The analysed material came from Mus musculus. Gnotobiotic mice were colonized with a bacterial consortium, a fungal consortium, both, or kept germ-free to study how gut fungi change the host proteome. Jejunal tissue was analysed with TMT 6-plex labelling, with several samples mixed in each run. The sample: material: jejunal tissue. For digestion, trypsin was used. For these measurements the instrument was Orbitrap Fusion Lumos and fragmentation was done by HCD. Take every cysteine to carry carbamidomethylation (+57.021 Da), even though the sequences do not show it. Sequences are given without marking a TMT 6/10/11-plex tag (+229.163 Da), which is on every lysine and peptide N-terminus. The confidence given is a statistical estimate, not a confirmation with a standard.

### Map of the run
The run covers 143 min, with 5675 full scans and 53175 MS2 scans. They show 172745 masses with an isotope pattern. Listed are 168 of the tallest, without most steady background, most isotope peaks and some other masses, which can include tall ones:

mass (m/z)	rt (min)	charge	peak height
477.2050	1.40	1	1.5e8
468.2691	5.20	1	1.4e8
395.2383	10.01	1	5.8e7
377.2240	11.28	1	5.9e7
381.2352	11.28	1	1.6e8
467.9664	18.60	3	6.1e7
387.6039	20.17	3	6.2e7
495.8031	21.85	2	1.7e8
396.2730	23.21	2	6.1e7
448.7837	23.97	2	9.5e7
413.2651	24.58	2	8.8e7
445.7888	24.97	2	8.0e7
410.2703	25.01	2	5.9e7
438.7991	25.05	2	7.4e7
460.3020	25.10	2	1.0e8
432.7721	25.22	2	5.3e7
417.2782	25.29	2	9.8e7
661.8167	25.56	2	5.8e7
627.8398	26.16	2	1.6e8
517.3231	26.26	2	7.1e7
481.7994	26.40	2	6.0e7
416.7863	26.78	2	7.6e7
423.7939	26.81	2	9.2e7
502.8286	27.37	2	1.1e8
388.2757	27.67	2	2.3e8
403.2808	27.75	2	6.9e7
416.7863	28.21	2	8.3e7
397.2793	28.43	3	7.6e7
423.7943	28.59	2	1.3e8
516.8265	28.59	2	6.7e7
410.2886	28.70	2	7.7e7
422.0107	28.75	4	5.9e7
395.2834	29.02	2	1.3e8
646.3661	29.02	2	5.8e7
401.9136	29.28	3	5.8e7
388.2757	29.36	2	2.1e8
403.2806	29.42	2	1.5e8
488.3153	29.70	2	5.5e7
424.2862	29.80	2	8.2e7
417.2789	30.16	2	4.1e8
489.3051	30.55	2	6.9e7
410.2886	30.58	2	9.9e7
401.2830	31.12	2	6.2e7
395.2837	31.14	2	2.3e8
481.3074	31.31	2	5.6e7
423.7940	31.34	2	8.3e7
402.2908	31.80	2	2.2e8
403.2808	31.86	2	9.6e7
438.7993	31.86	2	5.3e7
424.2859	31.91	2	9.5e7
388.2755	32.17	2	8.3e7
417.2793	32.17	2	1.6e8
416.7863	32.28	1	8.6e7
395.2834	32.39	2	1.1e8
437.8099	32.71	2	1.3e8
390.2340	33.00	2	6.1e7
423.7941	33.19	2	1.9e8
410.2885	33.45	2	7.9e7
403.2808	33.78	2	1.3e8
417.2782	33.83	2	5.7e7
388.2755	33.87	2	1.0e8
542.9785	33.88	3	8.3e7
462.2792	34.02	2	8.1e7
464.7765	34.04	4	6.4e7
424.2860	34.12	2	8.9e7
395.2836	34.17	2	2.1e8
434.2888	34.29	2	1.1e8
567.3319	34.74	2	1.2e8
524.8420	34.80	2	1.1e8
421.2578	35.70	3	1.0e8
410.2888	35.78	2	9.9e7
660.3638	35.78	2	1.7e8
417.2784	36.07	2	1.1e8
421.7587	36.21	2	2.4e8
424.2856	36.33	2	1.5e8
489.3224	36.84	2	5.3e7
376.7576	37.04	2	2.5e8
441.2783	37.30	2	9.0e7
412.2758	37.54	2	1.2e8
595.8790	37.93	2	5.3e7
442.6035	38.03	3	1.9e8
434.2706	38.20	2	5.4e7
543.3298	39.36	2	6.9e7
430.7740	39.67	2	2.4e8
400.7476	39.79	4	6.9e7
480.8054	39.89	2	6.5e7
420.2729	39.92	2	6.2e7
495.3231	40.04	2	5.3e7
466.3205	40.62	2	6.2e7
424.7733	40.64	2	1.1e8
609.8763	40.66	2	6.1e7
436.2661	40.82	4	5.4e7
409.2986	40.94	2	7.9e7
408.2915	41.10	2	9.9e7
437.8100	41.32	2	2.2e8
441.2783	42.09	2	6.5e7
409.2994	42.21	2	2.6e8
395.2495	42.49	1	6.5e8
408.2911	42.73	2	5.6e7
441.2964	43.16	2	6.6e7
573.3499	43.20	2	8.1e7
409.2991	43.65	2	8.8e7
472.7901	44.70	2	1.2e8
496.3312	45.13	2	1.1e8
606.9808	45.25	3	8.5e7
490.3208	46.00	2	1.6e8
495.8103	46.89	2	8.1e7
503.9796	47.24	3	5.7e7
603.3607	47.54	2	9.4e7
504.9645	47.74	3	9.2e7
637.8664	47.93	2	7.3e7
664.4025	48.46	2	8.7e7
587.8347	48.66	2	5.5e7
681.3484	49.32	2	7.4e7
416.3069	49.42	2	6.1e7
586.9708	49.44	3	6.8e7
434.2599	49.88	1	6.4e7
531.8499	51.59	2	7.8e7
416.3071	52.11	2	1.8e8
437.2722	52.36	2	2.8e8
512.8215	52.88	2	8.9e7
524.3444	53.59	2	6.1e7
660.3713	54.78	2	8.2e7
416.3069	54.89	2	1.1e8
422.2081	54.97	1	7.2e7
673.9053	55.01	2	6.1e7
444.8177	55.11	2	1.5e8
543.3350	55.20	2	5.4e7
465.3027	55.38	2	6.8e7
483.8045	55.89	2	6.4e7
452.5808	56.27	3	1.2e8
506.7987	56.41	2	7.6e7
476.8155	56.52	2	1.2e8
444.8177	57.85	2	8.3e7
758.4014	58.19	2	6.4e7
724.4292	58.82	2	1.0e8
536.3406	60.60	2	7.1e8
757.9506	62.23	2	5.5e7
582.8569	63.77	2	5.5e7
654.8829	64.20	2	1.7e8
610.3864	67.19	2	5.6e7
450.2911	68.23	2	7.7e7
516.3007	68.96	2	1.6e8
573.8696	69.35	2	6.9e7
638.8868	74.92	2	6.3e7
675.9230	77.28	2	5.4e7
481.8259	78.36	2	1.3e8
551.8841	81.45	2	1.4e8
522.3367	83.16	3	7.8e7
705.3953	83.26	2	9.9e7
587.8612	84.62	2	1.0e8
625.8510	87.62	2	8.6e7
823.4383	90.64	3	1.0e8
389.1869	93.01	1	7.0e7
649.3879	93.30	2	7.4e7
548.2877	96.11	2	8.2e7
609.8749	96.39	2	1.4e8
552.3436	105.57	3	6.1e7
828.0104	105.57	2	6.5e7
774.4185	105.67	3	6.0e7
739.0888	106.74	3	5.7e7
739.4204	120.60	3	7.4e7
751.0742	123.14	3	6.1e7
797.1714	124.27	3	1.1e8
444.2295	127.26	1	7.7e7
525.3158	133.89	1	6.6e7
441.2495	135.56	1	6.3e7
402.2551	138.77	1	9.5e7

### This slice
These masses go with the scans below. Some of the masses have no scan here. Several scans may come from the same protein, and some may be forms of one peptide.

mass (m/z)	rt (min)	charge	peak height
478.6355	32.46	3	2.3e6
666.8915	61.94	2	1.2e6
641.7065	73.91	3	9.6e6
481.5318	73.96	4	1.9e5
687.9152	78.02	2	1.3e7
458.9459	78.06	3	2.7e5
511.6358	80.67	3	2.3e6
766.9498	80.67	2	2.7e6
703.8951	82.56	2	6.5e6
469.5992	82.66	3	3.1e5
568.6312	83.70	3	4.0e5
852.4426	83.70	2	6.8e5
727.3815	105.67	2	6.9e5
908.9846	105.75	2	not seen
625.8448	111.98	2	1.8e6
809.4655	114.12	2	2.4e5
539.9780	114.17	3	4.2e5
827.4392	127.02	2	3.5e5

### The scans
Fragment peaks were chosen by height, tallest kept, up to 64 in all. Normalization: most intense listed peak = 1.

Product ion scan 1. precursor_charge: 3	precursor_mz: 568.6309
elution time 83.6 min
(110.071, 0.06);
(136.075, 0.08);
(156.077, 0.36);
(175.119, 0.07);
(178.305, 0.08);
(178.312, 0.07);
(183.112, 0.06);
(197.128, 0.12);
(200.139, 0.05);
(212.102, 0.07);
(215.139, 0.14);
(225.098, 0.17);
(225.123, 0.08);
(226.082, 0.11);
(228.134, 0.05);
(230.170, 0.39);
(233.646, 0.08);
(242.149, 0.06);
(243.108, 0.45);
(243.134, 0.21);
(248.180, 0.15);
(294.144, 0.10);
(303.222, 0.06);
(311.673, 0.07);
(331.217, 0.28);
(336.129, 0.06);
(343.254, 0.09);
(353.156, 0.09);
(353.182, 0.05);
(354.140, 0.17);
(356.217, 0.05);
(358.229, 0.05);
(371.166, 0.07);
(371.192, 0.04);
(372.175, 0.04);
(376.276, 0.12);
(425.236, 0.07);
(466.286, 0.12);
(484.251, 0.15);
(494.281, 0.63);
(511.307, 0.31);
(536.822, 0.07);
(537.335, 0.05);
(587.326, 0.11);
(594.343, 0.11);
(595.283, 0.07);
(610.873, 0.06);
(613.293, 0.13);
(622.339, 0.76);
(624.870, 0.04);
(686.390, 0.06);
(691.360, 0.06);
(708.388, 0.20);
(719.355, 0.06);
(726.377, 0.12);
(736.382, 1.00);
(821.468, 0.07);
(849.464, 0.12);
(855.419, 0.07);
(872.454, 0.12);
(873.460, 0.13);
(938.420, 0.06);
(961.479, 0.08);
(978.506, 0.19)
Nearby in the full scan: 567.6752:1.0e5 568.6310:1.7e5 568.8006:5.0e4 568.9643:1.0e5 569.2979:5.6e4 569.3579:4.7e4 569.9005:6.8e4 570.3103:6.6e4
Proposed sequence: TYQNLEIELQSH - firm
Source protein: Keratin, type I cytoskeletal 20 (Krt20, Q9D312) (or a close relative)
Peaks accounted for:
- 156.077: y1
- 243.108: y2
- 371.166: y3
- 484.251: y4
- 613.293: y5
- 726.377: y6
- 855.419: y7
- 331.217: b1
- 494.281: b2
- 622.339: b3
- 736.382: b4
- 849.464: b5
- 978.506: b6
- 225.098: y2-H2O
- 353.156: y3-H2O
- 354.140: y3-NH3
- 595.283: y5-H2O
- 719.355: b4-NH3
- 961.479: b6-NH3
- 303.222: a1
- 466.286: a2
- 594.343: a3
- 708.388: a4
- 821.468: a5
- 200.139: int(NL-CO)
- 215.139: int(LE-CO)
- 225.123: int(LE-H2O)
- 228.134: int(NL)
- 242.149: int(LQ)
- 243.134: int(LE)
- 353.182: int(ELQ-H2O)
- 356.217: int(LEI)
- 371.192: int(ELQ)
- 372.175: int(EIE)
- 110.071: imm(H)
- 136.075: imm(Y)
- 230.170: whole tag

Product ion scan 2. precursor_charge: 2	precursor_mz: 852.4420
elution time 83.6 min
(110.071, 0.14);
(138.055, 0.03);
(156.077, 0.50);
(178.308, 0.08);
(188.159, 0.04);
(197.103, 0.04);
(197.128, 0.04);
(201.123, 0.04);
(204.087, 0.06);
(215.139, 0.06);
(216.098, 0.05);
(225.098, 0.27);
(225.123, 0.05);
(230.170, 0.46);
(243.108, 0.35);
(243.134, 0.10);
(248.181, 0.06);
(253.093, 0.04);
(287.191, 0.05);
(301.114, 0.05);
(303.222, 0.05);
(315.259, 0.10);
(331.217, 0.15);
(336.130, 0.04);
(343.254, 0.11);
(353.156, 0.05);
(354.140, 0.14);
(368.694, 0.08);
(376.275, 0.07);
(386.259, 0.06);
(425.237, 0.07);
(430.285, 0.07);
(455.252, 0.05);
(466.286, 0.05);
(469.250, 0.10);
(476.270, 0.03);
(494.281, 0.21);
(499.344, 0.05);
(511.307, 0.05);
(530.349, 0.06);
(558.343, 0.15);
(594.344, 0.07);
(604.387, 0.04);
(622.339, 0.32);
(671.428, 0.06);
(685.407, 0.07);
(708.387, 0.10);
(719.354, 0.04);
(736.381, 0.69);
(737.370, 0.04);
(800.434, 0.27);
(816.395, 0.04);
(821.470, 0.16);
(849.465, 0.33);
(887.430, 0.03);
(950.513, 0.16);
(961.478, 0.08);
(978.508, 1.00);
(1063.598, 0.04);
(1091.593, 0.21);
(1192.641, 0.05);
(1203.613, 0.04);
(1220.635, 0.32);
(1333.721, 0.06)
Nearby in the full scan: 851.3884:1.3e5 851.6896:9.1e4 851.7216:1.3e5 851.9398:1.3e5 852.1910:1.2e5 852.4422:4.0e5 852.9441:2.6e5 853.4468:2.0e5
The same neutral mass as scan 1, at another charge and at about the same time. The peaks in common include scan 1's b1, b2, b3, b4, b5, b6, y1 and y2.
Proposed sequence: TYQNLEIELQSH - firm
Source protein: Keratin, type I cytoskeletal 20 (Krt20, Q9D312) (or a close relative)
Peaks accounted for:
- 156.077: y1
- 243.108: y2
- 331.217: b1
- 494.281: b2
- 622.339: b3
- 736.381: b4
- 849.465: b5
- 978.508: b6
- 1091.593: b7
- 1220.635: b8
- 1333.721: b9
- 225.098: y2-H2O
- 353.156: y3-H2O
- 354.140: y3-NH3
- 476.270: b2-H2O
- 719.354: b4-NH3
- 961.478: b6-NH3
- 1203.613: b8-NH3
- 303.222: a1
- 466.286: a2
- 594.344: a3
- 708.387: a4
- 821.470: a5
- 950.513: a6
- 1063.598: a7
- 1192.641: a8
- 215.139: int(LE-CO)
- 216.098: int(QS)
- 225.123: int(LE-H2O)
- 243.134: int(LE)
- 110.071: imm(H)
- 230.170: whole tag

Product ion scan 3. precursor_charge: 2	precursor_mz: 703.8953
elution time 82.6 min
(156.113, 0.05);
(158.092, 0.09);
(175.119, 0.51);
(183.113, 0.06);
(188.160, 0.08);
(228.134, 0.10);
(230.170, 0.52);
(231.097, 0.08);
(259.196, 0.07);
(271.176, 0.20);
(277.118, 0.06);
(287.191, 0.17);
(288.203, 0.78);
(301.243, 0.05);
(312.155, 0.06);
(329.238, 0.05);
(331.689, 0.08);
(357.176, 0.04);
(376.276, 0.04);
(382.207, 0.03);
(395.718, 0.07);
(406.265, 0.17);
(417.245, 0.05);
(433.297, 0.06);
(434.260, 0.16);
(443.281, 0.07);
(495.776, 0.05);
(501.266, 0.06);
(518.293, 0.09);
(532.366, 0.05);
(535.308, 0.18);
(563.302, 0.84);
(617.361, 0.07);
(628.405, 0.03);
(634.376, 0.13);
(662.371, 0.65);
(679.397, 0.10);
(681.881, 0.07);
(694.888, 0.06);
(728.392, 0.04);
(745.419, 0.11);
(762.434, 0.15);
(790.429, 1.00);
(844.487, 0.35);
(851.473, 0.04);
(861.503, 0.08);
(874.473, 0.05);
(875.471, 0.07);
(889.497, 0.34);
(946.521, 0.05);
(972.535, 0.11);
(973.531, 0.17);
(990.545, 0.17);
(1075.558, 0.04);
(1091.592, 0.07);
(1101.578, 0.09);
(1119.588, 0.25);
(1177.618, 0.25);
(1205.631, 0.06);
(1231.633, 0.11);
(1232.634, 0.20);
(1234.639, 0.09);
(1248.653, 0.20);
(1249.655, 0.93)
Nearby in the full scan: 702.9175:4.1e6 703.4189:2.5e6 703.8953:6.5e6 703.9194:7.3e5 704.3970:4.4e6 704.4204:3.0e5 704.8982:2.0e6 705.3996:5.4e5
Proposed sequence: GFEVQVTELR - firm
Source protein: Keratin, type I cytoskeletal 20 (Krt20, Q9D312) (or a close relative)
Peaks accounted for:
- 175.119: y1
- 288.203: y2
- 417.245: y3
- 518.293: y4
- 617.361: y5
- 745.419: y6
- 844.487: y7
- 973.531: y8
- 287.191: b1
- 434.260: b2
- 563.302: b3
- 662.371: b4
- 790.429: b5
- 889.497: b6
- 990.545: b7
- 1119.588: b8
- 158.092: y1-NH3
- 271.176: y2-NH3
- 501.266: y4-NH3
- 728.392: y6-NH3
- 972.535: b7-H2O
- 1101.578: b8-H2O
- 259.196: a1
- 406.265: a2
- 535.308: a3
- 634.376: a4
- 762.434: a5
- 861.503: a6
- 1091.592: a8
- 694.888: precursor-H2O(2+)
- 228.134: int(VQ)
- 231.097: int(TE)
- 277.118: int(FE)
- 357.176: int(EVQ)
- 230.170: whole tag

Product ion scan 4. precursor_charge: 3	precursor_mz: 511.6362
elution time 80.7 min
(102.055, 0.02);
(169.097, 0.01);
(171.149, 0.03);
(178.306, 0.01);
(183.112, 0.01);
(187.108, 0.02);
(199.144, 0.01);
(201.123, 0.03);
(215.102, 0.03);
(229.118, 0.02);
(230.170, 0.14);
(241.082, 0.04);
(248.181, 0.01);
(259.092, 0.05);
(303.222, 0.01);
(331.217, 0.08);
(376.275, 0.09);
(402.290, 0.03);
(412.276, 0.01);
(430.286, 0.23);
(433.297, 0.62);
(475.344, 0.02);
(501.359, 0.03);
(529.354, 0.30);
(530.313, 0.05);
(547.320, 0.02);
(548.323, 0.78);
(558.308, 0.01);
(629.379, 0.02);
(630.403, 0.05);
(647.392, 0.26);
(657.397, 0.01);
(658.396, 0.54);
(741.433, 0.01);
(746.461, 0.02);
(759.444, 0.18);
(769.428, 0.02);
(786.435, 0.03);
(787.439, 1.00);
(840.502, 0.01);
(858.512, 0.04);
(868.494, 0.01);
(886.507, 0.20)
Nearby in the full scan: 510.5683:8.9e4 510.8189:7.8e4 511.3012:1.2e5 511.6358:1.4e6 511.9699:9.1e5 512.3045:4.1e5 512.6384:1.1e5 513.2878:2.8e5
Proposed sequence: TVVEEVVDGK - firm
Source protein: Keratin, type I cytoskeletal 20 (Krt20, Q9D312) (or a close relative)
Peaks accounted for:
- 376.275: y1
- 433.297: y2
- 548.323: y3
- 647.392: y4
- 746.461: y5
- 331.217: b1
- 430.286: b2
- 529.354: b3
- 658.396: b4
- 787.439: b5
- 886.507: b6
- 530.313: y3-H2O
- 629.379: y4-H2O
- 412.276: b2-H2O
- 769.428: b5-H2O
- 868.494: b6-H2O
- 303.222: a1
- 402.290: a2
- 501.359: a3
- 630.403: a4
- 759.444: a5
- 858.512: a6
- 171.149: int(VV-CO)
- 187.108: int(VD-CO)
- 199.144: int(VV)
- 201.123: int(VE-CO)
- 215.102: int(VD)
- 229.118: int(VE)
- 241.082: int(EE-H2O)
- 259.092: int(EE)
- 102.055: imm(E)
- 230.170: whole tag

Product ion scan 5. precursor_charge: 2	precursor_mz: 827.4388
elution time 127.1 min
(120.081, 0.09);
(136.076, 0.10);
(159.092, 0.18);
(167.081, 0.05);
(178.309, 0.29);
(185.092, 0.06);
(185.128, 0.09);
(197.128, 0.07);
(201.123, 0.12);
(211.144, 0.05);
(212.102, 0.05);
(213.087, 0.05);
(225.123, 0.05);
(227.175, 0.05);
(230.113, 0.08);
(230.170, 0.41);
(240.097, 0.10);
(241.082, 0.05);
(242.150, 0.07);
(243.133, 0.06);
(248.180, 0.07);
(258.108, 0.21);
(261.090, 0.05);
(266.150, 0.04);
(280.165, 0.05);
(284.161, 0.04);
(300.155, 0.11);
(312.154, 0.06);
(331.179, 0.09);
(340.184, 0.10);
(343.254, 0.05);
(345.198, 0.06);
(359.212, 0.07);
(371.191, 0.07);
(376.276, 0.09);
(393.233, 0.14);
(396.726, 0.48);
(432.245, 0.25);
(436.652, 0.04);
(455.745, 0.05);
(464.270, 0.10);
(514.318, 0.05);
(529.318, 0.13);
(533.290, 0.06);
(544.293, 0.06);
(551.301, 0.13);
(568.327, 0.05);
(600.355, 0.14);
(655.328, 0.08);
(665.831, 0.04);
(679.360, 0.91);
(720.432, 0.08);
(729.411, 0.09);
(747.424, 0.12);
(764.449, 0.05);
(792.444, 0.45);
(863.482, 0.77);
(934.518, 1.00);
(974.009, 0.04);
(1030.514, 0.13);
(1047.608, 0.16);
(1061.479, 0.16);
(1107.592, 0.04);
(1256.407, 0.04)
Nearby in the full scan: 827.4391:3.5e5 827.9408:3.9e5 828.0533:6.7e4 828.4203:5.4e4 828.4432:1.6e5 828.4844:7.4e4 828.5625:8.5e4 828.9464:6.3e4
Proposed sequence: YASQLAAIQEMLS - firm
Source protein: Keratin, type I cytoskeletal 20 (Krt20, Q9D312) (or a close relative)
Peaks accounted for:
- 393.233: b1
- 464.270: b2
- 551.301: b3
- 679.360: b4
- 792.444: b5
- 863.482: b6
- 934.518: b7
- 1047.608: b8
- 201.123: y2-H2O
- 533.290: b3-H2O
- 764.449: a5
- 185.128: int(LA)
- 230.113: int(QE-CO)
- 240.097: int(QE-H2O)
- 242.150: int(QL)
- 258.108: int(QE)
- 261.090: int(EM)
- 371.191: int(IQE)
- 136.076: imm(Y)
- 230.170: whole tag

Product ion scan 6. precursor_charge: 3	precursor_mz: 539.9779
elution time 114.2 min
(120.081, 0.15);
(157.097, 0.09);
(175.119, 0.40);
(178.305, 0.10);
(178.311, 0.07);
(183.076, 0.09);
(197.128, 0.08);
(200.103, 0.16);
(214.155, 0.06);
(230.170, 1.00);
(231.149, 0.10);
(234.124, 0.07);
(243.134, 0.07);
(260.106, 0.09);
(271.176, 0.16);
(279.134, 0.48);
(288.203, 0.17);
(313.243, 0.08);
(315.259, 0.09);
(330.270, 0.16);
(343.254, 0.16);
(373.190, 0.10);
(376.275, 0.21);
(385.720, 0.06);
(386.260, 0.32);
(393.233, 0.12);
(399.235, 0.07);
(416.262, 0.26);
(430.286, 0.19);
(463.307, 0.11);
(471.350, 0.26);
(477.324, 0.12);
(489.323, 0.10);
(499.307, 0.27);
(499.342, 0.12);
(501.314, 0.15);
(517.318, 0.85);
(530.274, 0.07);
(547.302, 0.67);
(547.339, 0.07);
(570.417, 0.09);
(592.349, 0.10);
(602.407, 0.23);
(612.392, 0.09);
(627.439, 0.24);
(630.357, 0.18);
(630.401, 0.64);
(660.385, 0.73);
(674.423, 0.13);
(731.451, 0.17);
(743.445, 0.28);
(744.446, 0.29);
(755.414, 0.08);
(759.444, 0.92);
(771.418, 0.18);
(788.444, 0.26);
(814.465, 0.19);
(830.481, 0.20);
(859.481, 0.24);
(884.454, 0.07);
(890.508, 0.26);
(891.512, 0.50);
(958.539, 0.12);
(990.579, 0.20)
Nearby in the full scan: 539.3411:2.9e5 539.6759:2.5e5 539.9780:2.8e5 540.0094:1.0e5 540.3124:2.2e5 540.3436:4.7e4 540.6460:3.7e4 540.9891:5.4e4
Proposed sequence: LSSLEAQLMQIR - firm
Source protein: Keratin, type I cytoskeletal 20 (Krt20, Q9D312) (or a close relative)
Peaks accounted for:
- 175.119: y1
- 288.203: y2
- 416.262: y3
- 547.302: y4
- 660.385: y5
- 788.444: y6
- 859.481: y7
- 343.254: b1
- 430.286: b2
- 517.318: b3
- 630.401: b4
- 759.444: b5
- 830.481: b6
- 958.539: b7
- 271.176: y2-NH3
- 399.235: y3-NH3
- 530.274: y4-NH3
- 771.418: y6-NH3
- 499.307: b3-H2O
- 612.392: b4-H2O
- 315.259: a1
- 489.323: a3
- 602.407: a4
- 731.451: a5
- 200.103: int(AQ)
- 243.134: int(LE)
- 260.106: int(MQ)
- 373.190: int(QLM)
- 230.170: whole tag

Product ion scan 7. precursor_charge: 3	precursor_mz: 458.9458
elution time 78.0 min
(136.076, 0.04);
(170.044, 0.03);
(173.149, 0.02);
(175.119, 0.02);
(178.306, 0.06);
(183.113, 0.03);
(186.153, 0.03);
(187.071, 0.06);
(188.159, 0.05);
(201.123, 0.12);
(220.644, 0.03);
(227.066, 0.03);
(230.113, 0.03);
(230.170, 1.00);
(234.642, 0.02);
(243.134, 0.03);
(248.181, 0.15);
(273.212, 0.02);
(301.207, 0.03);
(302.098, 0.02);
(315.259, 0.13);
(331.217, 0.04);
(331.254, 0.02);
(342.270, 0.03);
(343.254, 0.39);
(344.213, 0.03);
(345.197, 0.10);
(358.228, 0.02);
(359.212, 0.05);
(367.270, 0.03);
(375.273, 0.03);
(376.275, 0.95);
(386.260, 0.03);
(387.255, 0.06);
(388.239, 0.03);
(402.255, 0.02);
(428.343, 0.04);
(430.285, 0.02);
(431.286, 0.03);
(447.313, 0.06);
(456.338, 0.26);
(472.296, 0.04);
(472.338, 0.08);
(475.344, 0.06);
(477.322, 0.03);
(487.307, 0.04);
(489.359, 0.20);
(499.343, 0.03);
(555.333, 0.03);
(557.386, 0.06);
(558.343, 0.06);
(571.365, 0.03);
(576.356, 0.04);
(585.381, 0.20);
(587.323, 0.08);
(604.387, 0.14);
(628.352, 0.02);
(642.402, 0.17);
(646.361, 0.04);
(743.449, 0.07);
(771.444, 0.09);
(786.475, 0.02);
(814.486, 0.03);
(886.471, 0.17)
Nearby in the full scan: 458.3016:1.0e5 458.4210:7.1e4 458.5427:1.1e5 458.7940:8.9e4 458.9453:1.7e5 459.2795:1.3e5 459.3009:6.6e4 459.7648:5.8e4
Proposed sequence: LLEGEDIK - firm
Source protein: Keratin, type I cytoskeletal 20 (Krt20, Q9D312) (or a close relative)
Peaks accounted for:
- 376.275: y1
- 489.359: y2
- 604.387: y3
- 343.254: b1
- 456.338: b2
- 585.381: b3
- 642.402: b4
- 771.444: b5
- 886.471: b6
- 472.338: y2-NH3
- 315.259: a1
- 428.343: a2
- 557.386: a3
- 743.449: a5
- 187.071: int(EG)
- 243.134: int(LE)
- 302.098: int(GED)
- 230.170: whole tag

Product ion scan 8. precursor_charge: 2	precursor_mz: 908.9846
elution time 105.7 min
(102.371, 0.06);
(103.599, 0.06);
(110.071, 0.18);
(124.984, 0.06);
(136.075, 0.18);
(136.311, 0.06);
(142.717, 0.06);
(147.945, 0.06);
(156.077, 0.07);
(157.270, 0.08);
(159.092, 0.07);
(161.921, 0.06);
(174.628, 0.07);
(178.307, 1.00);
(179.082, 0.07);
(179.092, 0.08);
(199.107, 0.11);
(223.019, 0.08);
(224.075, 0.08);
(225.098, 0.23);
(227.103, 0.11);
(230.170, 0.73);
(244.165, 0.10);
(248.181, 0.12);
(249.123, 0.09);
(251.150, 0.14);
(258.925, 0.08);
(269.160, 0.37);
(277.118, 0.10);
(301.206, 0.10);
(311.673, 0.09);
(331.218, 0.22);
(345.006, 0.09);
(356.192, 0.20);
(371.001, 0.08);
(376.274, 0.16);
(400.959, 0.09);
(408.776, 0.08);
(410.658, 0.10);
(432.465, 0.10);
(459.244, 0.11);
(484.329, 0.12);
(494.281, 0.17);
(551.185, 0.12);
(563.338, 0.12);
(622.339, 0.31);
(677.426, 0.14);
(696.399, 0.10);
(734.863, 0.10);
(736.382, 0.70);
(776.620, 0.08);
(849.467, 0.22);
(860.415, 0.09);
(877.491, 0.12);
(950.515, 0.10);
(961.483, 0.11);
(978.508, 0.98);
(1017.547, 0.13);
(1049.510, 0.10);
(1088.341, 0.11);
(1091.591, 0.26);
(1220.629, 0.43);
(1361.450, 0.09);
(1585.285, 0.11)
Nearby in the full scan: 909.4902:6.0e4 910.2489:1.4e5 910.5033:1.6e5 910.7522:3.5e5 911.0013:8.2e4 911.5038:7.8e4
Compared with scan 1, this peptide measures about 113.08 Da heavier. Recurring here: that scan's b1, b2, b3, b4, b5 and b6. Shifted by that mass: that scan's y1 to 269.160 (y2 here), y2 to 356.192 (y3 here).
Proposed sequence: TYQNLEIELQSHL - firm
Source protein: Keratin, type I cytoskeletal 20 (Krt20, Q9D312) (or a close relative)
Peaks accounted for:
- 269.160: y2
- 356.192: y3
- 331.218: b1
- 494.281: b2
- 622.339: b3
- 736.382: b4
- 849.467: b5
- 978.508: b6
- 1091.591: b7
- 1220.629: b8
- 251.150: y2-H2O
- 961.483: b6-NH3
- 950.515: a6
- 225.098: int(SH)
- 110.071: imm(H)
- 136.075: imm(Y)
- 230.170: whole tag

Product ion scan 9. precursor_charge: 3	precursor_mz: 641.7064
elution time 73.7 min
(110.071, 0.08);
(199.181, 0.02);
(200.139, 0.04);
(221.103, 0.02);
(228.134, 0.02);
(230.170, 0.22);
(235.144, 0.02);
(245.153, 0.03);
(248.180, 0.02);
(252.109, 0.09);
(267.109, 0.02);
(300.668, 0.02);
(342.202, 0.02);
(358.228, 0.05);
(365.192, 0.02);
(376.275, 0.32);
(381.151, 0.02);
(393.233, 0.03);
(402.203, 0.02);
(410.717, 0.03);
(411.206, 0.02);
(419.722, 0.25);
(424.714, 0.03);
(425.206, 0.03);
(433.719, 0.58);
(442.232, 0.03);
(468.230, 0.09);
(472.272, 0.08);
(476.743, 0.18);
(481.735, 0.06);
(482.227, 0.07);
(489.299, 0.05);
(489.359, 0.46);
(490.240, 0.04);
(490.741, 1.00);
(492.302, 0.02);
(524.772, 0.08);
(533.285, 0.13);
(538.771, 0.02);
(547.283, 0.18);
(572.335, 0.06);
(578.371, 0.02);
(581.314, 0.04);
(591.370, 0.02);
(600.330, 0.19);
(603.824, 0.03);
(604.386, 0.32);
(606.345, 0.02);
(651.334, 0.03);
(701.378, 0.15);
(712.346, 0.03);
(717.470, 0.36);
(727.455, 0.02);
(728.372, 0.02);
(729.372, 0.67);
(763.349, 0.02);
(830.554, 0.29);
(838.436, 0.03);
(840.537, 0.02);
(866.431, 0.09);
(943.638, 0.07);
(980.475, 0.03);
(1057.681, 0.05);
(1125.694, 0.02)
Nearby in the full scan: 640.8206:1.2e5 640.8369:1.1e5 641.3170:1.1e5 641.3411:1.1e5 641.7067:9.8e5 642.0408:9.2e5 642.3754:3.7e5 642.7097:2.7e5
Proposed sequence: QNQEHNILLDIK - firm
Source protein: Keratin, type I cytoskeletal 20 (Krt20, Q9D312) (or a close relative)
Peaks accounted for:
- 376.275: y1
- 489.359: y2
- 604.386: y3
- 717.470: y4
- 830.554: y5
- 943.638: y6
- 1057.681: y7
- 358.228: b1
- 472.272: b2
- 600.330: b3
- 729.372: b4
- 866.431: b5
- 433.719: b5(2+)
- 980.475: b6
- 490.741: b6(2+)
- 547.283: b7(2+)
- 603.824: b8(2+)
- 712.346: b4-NH3
- 424.714: b5-H2O(2+)
- 425.206: b5-NH3(2+)
- 481.735: b6-H2O(2+)
- 482.227: b6-NH3(2+)
- 538.771: b7-NH3(2+)
- 572.335: a3
- 701.378: a4
- 838.436: a5
- 200.139: int(NI-CO)
- 228.134: int(NI)
- 252.109: int(HN)
- 267.109: int(EH)
- 342.202: int(LLD)
- 365.192: int(HNI)
- 381.151: int(EHN)
- 110.071: imm(H)
- 230.170: whole tag

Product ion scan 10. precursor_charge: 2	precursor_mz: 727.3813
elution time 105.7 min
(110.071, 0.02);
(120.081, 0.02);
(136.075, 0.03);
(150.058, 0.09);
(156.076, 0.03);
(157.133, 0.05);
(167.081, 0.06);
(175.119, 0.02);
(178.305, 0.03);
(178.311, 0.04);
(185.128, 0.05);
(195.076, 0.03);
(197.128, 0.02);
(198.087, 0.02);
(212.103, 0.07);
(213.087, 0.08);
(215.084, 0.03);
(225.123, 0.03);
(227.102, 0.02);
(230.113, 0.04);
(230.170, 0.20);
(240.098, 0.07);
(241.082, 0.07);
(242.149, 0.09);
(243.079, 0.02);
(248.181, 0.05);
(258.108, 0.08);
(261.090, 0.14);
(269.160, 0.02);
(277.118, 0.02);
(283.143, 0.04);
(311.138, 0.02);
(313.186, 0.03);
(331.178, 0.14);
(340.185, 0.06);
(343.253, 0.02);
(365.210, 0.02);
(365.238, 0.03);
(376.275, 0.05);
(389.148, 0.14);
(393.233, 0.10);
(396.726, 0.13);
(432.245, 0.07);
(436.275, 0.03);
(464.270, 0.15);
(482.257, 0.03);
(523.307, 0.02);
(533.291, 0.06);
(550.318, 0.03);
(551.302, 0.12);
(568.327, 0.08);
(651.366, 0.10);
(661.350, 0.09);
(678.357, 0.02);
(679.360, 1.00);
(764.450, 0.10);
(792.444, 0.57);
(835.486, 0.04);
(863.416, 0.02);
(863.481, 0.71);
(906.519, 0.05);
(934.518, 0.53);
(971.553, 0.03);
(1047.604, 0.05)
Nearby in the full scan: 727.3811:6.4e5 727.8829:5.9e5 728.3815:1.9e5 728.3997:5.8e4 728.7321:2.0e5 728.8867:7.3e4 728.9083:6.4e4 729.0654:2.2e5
Against scan 5, the neutral mass is about 200.12 Da lighter. Shared peaks include scan 5's b1, b2, b3, b4, b5, b6, b7 and b8.
Proposed sequence: YASQLAAIQEM - firm
Source protein: Keratin, type I cytoskeletal 20 (Krt20, Q9D312) (or a close relative)
Peaks accounted for:
- 150.058: y1
- 393.233: b1
- 464.270: b2
- 551.302: b3
- 679.360: b4
- 792.444: b5
- 863.481: b6
- 934.518: b7
- 1047.604: b8
- 261.090: y2-H2O
- 389.148: y3-H2O
- 533.291: b3-H2O
- 661.350: b4-H2O
- 365.238: a1
- 436.275: a2
- 523.307: a3
- 651.366: a4
- 764.450: a5
- 835.486: a6
- 906.519: a7
- 157.133: int(LA-CO)
- 185.128: int(LA)
- 230.113: int(QE-CO)
- 240.098: int(QE-H2O)
- 242.149: int(QL)
- 258.108: int(QE)
- 313.186: int(QLA)
- 136.075: imm(Y)
- 230.170: whole tag

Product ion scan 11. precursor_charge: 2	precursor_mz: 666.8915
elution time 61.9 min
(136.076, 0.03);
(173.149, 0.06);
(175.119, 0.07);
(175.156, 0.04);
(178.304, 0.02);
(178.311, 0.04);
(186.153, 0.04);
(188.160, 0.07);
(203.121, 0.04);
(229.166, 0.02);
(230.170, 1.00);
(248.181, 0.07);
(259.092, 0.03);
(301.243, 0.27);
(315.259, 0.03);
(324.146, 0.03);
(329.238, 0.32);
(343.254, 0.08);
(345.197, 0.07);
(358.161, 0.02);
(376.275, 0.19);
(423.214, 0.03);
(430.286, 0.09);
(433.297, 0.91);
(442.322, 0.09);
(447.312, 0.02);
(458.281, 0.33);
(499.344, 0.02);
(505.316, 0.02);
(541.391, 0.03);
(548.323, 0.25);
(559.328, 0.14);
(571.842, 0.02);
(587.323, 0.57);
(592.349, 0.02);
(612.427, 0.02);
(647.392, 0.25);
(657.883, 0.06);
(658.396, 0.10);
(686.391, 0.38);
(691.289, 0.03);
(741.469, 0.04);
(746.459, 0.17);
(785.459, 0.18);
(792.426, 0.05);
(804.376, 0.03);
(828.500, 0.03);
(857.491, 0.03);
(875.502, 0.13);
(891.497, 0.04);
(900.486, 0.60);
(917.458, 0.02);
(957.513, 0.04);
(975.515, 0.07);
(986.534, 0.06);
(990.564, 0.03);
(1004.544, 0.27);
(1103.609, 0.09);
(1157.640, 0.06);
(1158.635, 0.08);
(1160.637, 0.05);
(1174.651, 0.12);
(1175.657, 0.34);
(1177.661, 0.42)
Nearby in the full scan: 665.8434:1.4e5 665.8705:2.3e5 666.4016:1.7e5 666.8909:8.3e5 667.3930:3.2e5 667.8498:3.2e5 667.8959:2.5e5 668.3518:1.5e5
Relative to scan 4, this peptide measures about 200.12 Da lighter. Recurring here: that scan's y1, y2, y3, y4 and y5. Shifted by that mass: that scan's b3 to 329.238 (b1 here), b4 to 458.281 (b2 here), b5 to 587.323 (b3 here), b6 to 686.391 (b4 here).
Proposed sequence: VEEVVDGK - firm
Source protein: Keratin, type I cytoskeletal 20 (Krt20, Q9D312) (or a close relative)
Peaks accounted for:
- 376.275: y1
- 433.297: y2
- 548.323: y3
- 647.392: y4
- 746.459: y5
- 875.502: y6
- 1004.544: y7
- 329.238: b1
- 458.281: b2
- 587.323: b3
- 686.391: b4
- 785.459: b5
- 900.486: b6
- 957.513: b7
- 857.491: y6-H2O
- 986.534: y7-H2O
- 301.243: a1
- 430.286: a2
- 559.328: a3
- 658.396: a4
- 657.883: precursor-H2O(2+)
- 259.092: int(EE)
- 358.161: int(EEV)
- 230.170: whole tag

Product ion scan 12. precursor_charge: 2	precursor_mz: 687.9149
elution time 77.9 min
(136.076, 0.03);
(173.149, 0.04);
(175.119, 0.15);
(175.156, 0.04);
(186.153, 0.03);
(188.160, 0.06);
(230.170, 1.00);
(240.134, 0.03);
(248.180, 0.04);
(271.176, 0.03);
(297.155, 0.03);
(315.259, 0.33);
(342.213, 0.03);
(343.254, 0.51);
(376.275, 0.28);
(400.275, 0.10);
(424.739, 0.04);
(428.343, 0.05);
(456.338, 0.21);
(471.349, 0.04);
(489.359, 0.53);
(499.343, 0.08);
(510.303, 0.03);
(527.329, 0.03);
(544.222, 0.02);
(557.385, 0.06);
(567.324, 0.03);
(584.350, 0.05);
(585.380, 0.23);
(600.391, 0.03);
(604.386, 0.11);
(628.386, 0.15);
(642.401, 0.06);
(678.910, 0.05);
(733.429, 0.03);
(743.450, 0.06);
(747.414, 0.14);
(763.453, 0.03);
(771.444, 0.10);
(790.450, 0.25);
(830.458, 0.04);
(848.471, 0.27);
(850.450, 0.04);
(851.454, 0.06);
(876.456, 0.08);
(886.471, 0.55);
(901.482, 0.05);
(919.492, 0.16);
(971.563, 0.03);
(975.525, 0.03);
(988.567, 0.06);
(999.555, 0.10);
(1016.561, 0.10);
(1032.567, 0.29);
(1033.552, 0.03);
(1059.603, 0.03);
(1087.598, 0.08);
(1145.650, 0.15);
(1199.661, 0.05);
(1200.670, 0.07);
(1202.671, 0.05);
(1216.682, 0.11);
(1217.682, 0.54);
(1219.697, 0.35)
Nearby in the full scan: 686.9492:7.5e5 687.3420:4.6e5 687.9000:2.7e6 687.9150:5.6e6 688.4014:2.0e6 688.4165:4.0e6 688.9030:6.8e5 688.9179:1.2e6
Same neutral mass as scan 7, in a different charge state and at about the same time. Recurring here: scan 7's b2, b3, b4, b5, b6, y1, y2 and y3.
Proposed sequence: LLEGEDIK - firm
Source protein: Keratin, type I cytoskeletal 20 (Krt20, Q9D312) (or a close relative)
Peaks accounted for:
- 376.275: y1
- 489.359: y2
- 604.386: y3
- 733.429: y4
- 790.450: y5
- 919.492: y6
- 1032.567: y7
- 343.254: b1
- 456.338: b2
- 585.380: b3
- 642.401: b4
- 771.444: b5
- 886.471: b6
- 999.555: b7
- 471.349: y2-H2O
- 901.482: y6-H2O
- 315.259: a1
- 428.343: a2
- 557.385: a3
- 743.450: a5
- 971.563: a7
- 678.910: precursor-H2O(2+)
- 230.170: whole tag
Apparently also in the isolation window: LGVEYGPAAIR (2+), giving y1 175.119, b2 400.275, b3 499.343, y5 527.329, y6 584.350, b4 628.386, y7 747.414, b6 848.471, y8 876.456, y9 975.525, b8 1016.561, b9 1087.598

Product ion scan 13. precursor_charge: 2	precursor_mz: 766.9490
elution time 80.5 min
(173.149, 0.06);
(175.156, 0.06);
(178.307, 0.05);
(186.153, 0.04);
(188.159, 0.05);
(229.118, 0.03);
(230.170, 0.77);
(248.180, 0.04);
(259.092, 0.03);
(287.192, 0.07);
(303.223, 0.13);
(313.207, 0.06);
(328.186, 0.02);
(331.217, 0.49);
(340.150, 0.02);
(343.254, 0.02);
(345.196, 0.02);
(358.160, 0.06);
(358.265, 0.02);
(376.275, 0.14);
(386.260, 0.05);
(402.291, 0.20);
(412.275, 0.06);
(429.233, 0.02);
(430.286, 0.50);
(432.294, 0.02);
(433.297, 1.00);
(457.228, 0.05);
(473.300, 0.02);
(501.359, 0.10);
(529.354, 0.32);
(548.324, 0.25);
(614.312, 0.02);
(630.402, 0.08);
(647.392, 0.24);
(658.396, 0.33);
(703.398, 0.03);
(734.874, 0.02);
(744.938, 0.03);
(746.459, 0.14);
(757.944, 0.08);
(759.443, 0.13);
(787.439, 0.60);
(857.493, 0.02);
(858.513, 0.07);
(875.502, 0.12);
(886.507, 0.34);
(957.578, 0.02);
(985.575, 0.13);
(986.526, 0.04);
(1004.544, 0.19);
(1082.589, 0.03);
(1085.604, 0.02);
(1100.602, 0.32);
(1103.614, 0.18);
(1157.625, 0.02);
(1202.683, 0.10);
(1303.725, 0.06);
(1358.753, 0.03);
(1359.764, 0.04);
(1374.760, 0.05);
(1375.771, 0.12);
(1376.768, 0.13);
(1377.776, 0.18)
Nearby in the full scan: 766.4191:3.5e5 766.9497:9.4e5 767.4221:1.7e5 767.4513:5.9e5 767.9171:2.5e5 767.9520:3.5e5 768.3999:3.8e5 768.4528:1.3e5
Same neutral mass as scan 4, in a different charge state and at about the same time. The peaks in common include scan 4's b4, b5, b6, y1, y2, y3, y4 and y5.
Proposed sequence: TVVEEVVDGK - firm
Source protein: Keratin, type I cytoskeletal 20 (Krt20, Q9D312) (or a close relative)
Peaks accounted for:
- 376.275: y1
- 433.297: y2
- 548.324: y3
- 647.392: y4
- 746.459: y5
- 875.502: y6
- 1004.544: y7
- 1103.614: y8
- 1202.683: y9
- 331.217: b1
- 430.286: b2
- 529.354: b3
- 658.396: b4
- 787.439: b5
- 886.507: b6
- 985.575: b7
- 1100.602: b8
- 1157.625: b9
- 358.265: y1-H2O
- 857.493: y6-H2O
- 986.526: y7-H2O
- 1085.604: y8-H2O
- 412.275: b2-H2O
- 1082.589: b8-H2O
- 303.223: a1
- 402.291: a2
- 501.359: a3
- 630.402: a4
- 759.443: a5
- 858.513: a6
- 957.578: a7
- 757.944: precursor-H2O(2+)
- 229.118: int(VE)
- 259.092: int(EE)
- 328.186: int(VVE)
- 340.150: int(VEE-H2O)
- 358.160: int(VEE)
- 457.228: int(VVEE)
- 230.170: whole tag

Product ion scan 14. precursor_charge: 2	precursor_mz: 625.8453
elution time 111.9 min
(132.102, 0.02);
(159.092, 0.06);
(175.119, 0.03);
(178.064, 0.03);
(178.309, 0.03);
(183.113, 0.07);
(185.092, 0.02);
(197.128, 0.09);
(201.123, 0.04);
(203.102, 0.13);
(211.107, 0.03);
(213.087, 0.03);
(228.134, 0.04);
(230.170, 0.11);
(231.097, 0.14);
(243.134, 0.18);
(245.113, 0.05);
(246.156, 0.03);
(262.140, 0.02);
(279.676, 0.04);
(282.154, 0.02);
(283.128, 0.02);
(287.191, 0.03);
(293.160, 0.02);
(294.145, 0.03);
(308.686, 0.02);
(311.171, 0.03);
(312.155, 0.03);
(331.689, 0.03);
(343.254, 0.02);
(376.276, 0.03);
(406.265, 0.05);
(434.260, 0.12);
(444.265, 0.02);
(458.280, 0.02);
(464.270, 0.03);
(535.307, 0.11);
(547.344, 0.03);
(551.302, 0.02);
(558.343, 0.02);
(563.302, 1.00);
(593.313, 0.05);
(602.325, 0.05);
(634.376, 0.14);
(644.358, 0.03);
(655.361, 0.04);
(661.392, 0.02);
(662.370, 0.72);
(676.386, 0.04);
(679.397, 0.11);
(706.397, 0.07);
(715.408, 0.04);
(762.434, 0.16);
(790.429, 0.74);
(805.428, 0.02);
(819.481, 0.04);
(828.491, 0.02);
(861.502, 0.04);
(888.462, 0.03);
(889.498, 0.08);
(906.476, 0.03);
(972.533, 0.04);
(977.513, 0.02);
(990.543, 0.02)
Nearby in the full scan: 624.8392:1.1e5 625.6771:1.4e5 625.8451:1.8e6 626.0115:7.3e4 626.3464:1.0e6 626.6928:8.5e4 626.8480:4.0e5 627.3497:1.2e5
Against scan 3, the neutral mass is about 156.10 Da lighter. Shared peaks include scan 3's b1, b2, b3, b4, b5, b6 and b7. Moved by the same mass: scan 3's y2 to 132.102 (y1 here).
Proposed sequence: GFEVQVTEL - firm
Source protein: Keratin, type I cytoskeletal 20 (Krt20, Q9D312) (or a close relative)
Peaks accounted for:
- 132.102: y1
- 287.191: b1
- 434.260: b2
- 563.302: b3
- 662.370: b4
- 790.429: b5
- 889.498: b6
- 990.543: b7
- 243.134: y2-H2O
- 644.358: b4-H2O
- 972.533: b7-H2O
- 406.265: a2
- 535.307: a3
- 634.376: a4
- 762.434: a5
- 861.502: a6
- 183.113: int(VT-H2O)
- 201.123: int(VT)
- 203.102: int(TE-CO)
- 213.087: int(TE-H2O)
- 228.134: int(VQ)
- 231.097: int(TE)
- 230.170: whole tag

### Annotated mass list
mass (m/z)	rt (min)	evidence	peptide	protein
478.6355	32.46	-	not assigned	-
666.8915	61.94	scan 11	VEEVVDGK	Krt20 (or a close relative)
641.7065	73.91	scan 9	QNQEHNILLDIK	Krt20 (or a close relative)
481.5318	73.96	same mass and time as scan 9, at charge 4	QNQEHNILLDIK	Krt20 (or a close relative)
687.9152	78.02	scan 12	LLEGEDIK	Krt20 (or a close relative)
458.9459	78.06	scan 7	LLEGEDIK	Krt20 (or a close relative)
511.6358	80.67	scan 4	TVVEEVVDGK	Krt20 (or a close relative)
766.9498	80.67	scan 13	TVVEEVVDGK	Krt20 (or a close relative)
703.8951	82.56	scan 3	GFEVQVTELR	Krt20 (or a close relative)
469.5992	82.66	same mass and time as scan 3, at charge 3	GFEVQVTELR	Krt20 (or a close relative)
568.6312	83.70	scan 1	TYQNLEIELQSH	Krt20 (or a close relative)
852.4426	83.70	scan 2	TYQNLEIELQSH	Krt20 (or a close relative)
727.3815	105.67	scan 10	YASQLAAIQEM	Krt20 (or a close relative)
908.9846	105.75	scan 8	TYQNLEIELQSHL	Krt20 (or a close relative)
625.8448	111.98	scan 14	GFEVQVTEL	Krt20 (or a close relative)
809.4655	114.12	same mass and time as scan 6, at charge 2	LSSLEAQLMQIR	Krt20 (or a close relative)
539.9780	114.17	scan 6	LSSLEAQLMQIR	Krt20 (or a close relative)
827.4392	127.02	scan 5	YASQLAAIQEMLS	Krt20 (or a close relative)

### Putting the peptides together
- Scans 1, 2, 3, 4, 5, 6, 7, 8, 9, 10, 11, 12, 13 and 14: 11 peptides of Keratin, type I cytoskeletal 20 (Krt20, Q9D312). These scans cover residues 288-297, 299-311, 328-350, 356-367, 380-387 and 409-418 of its 431 residues.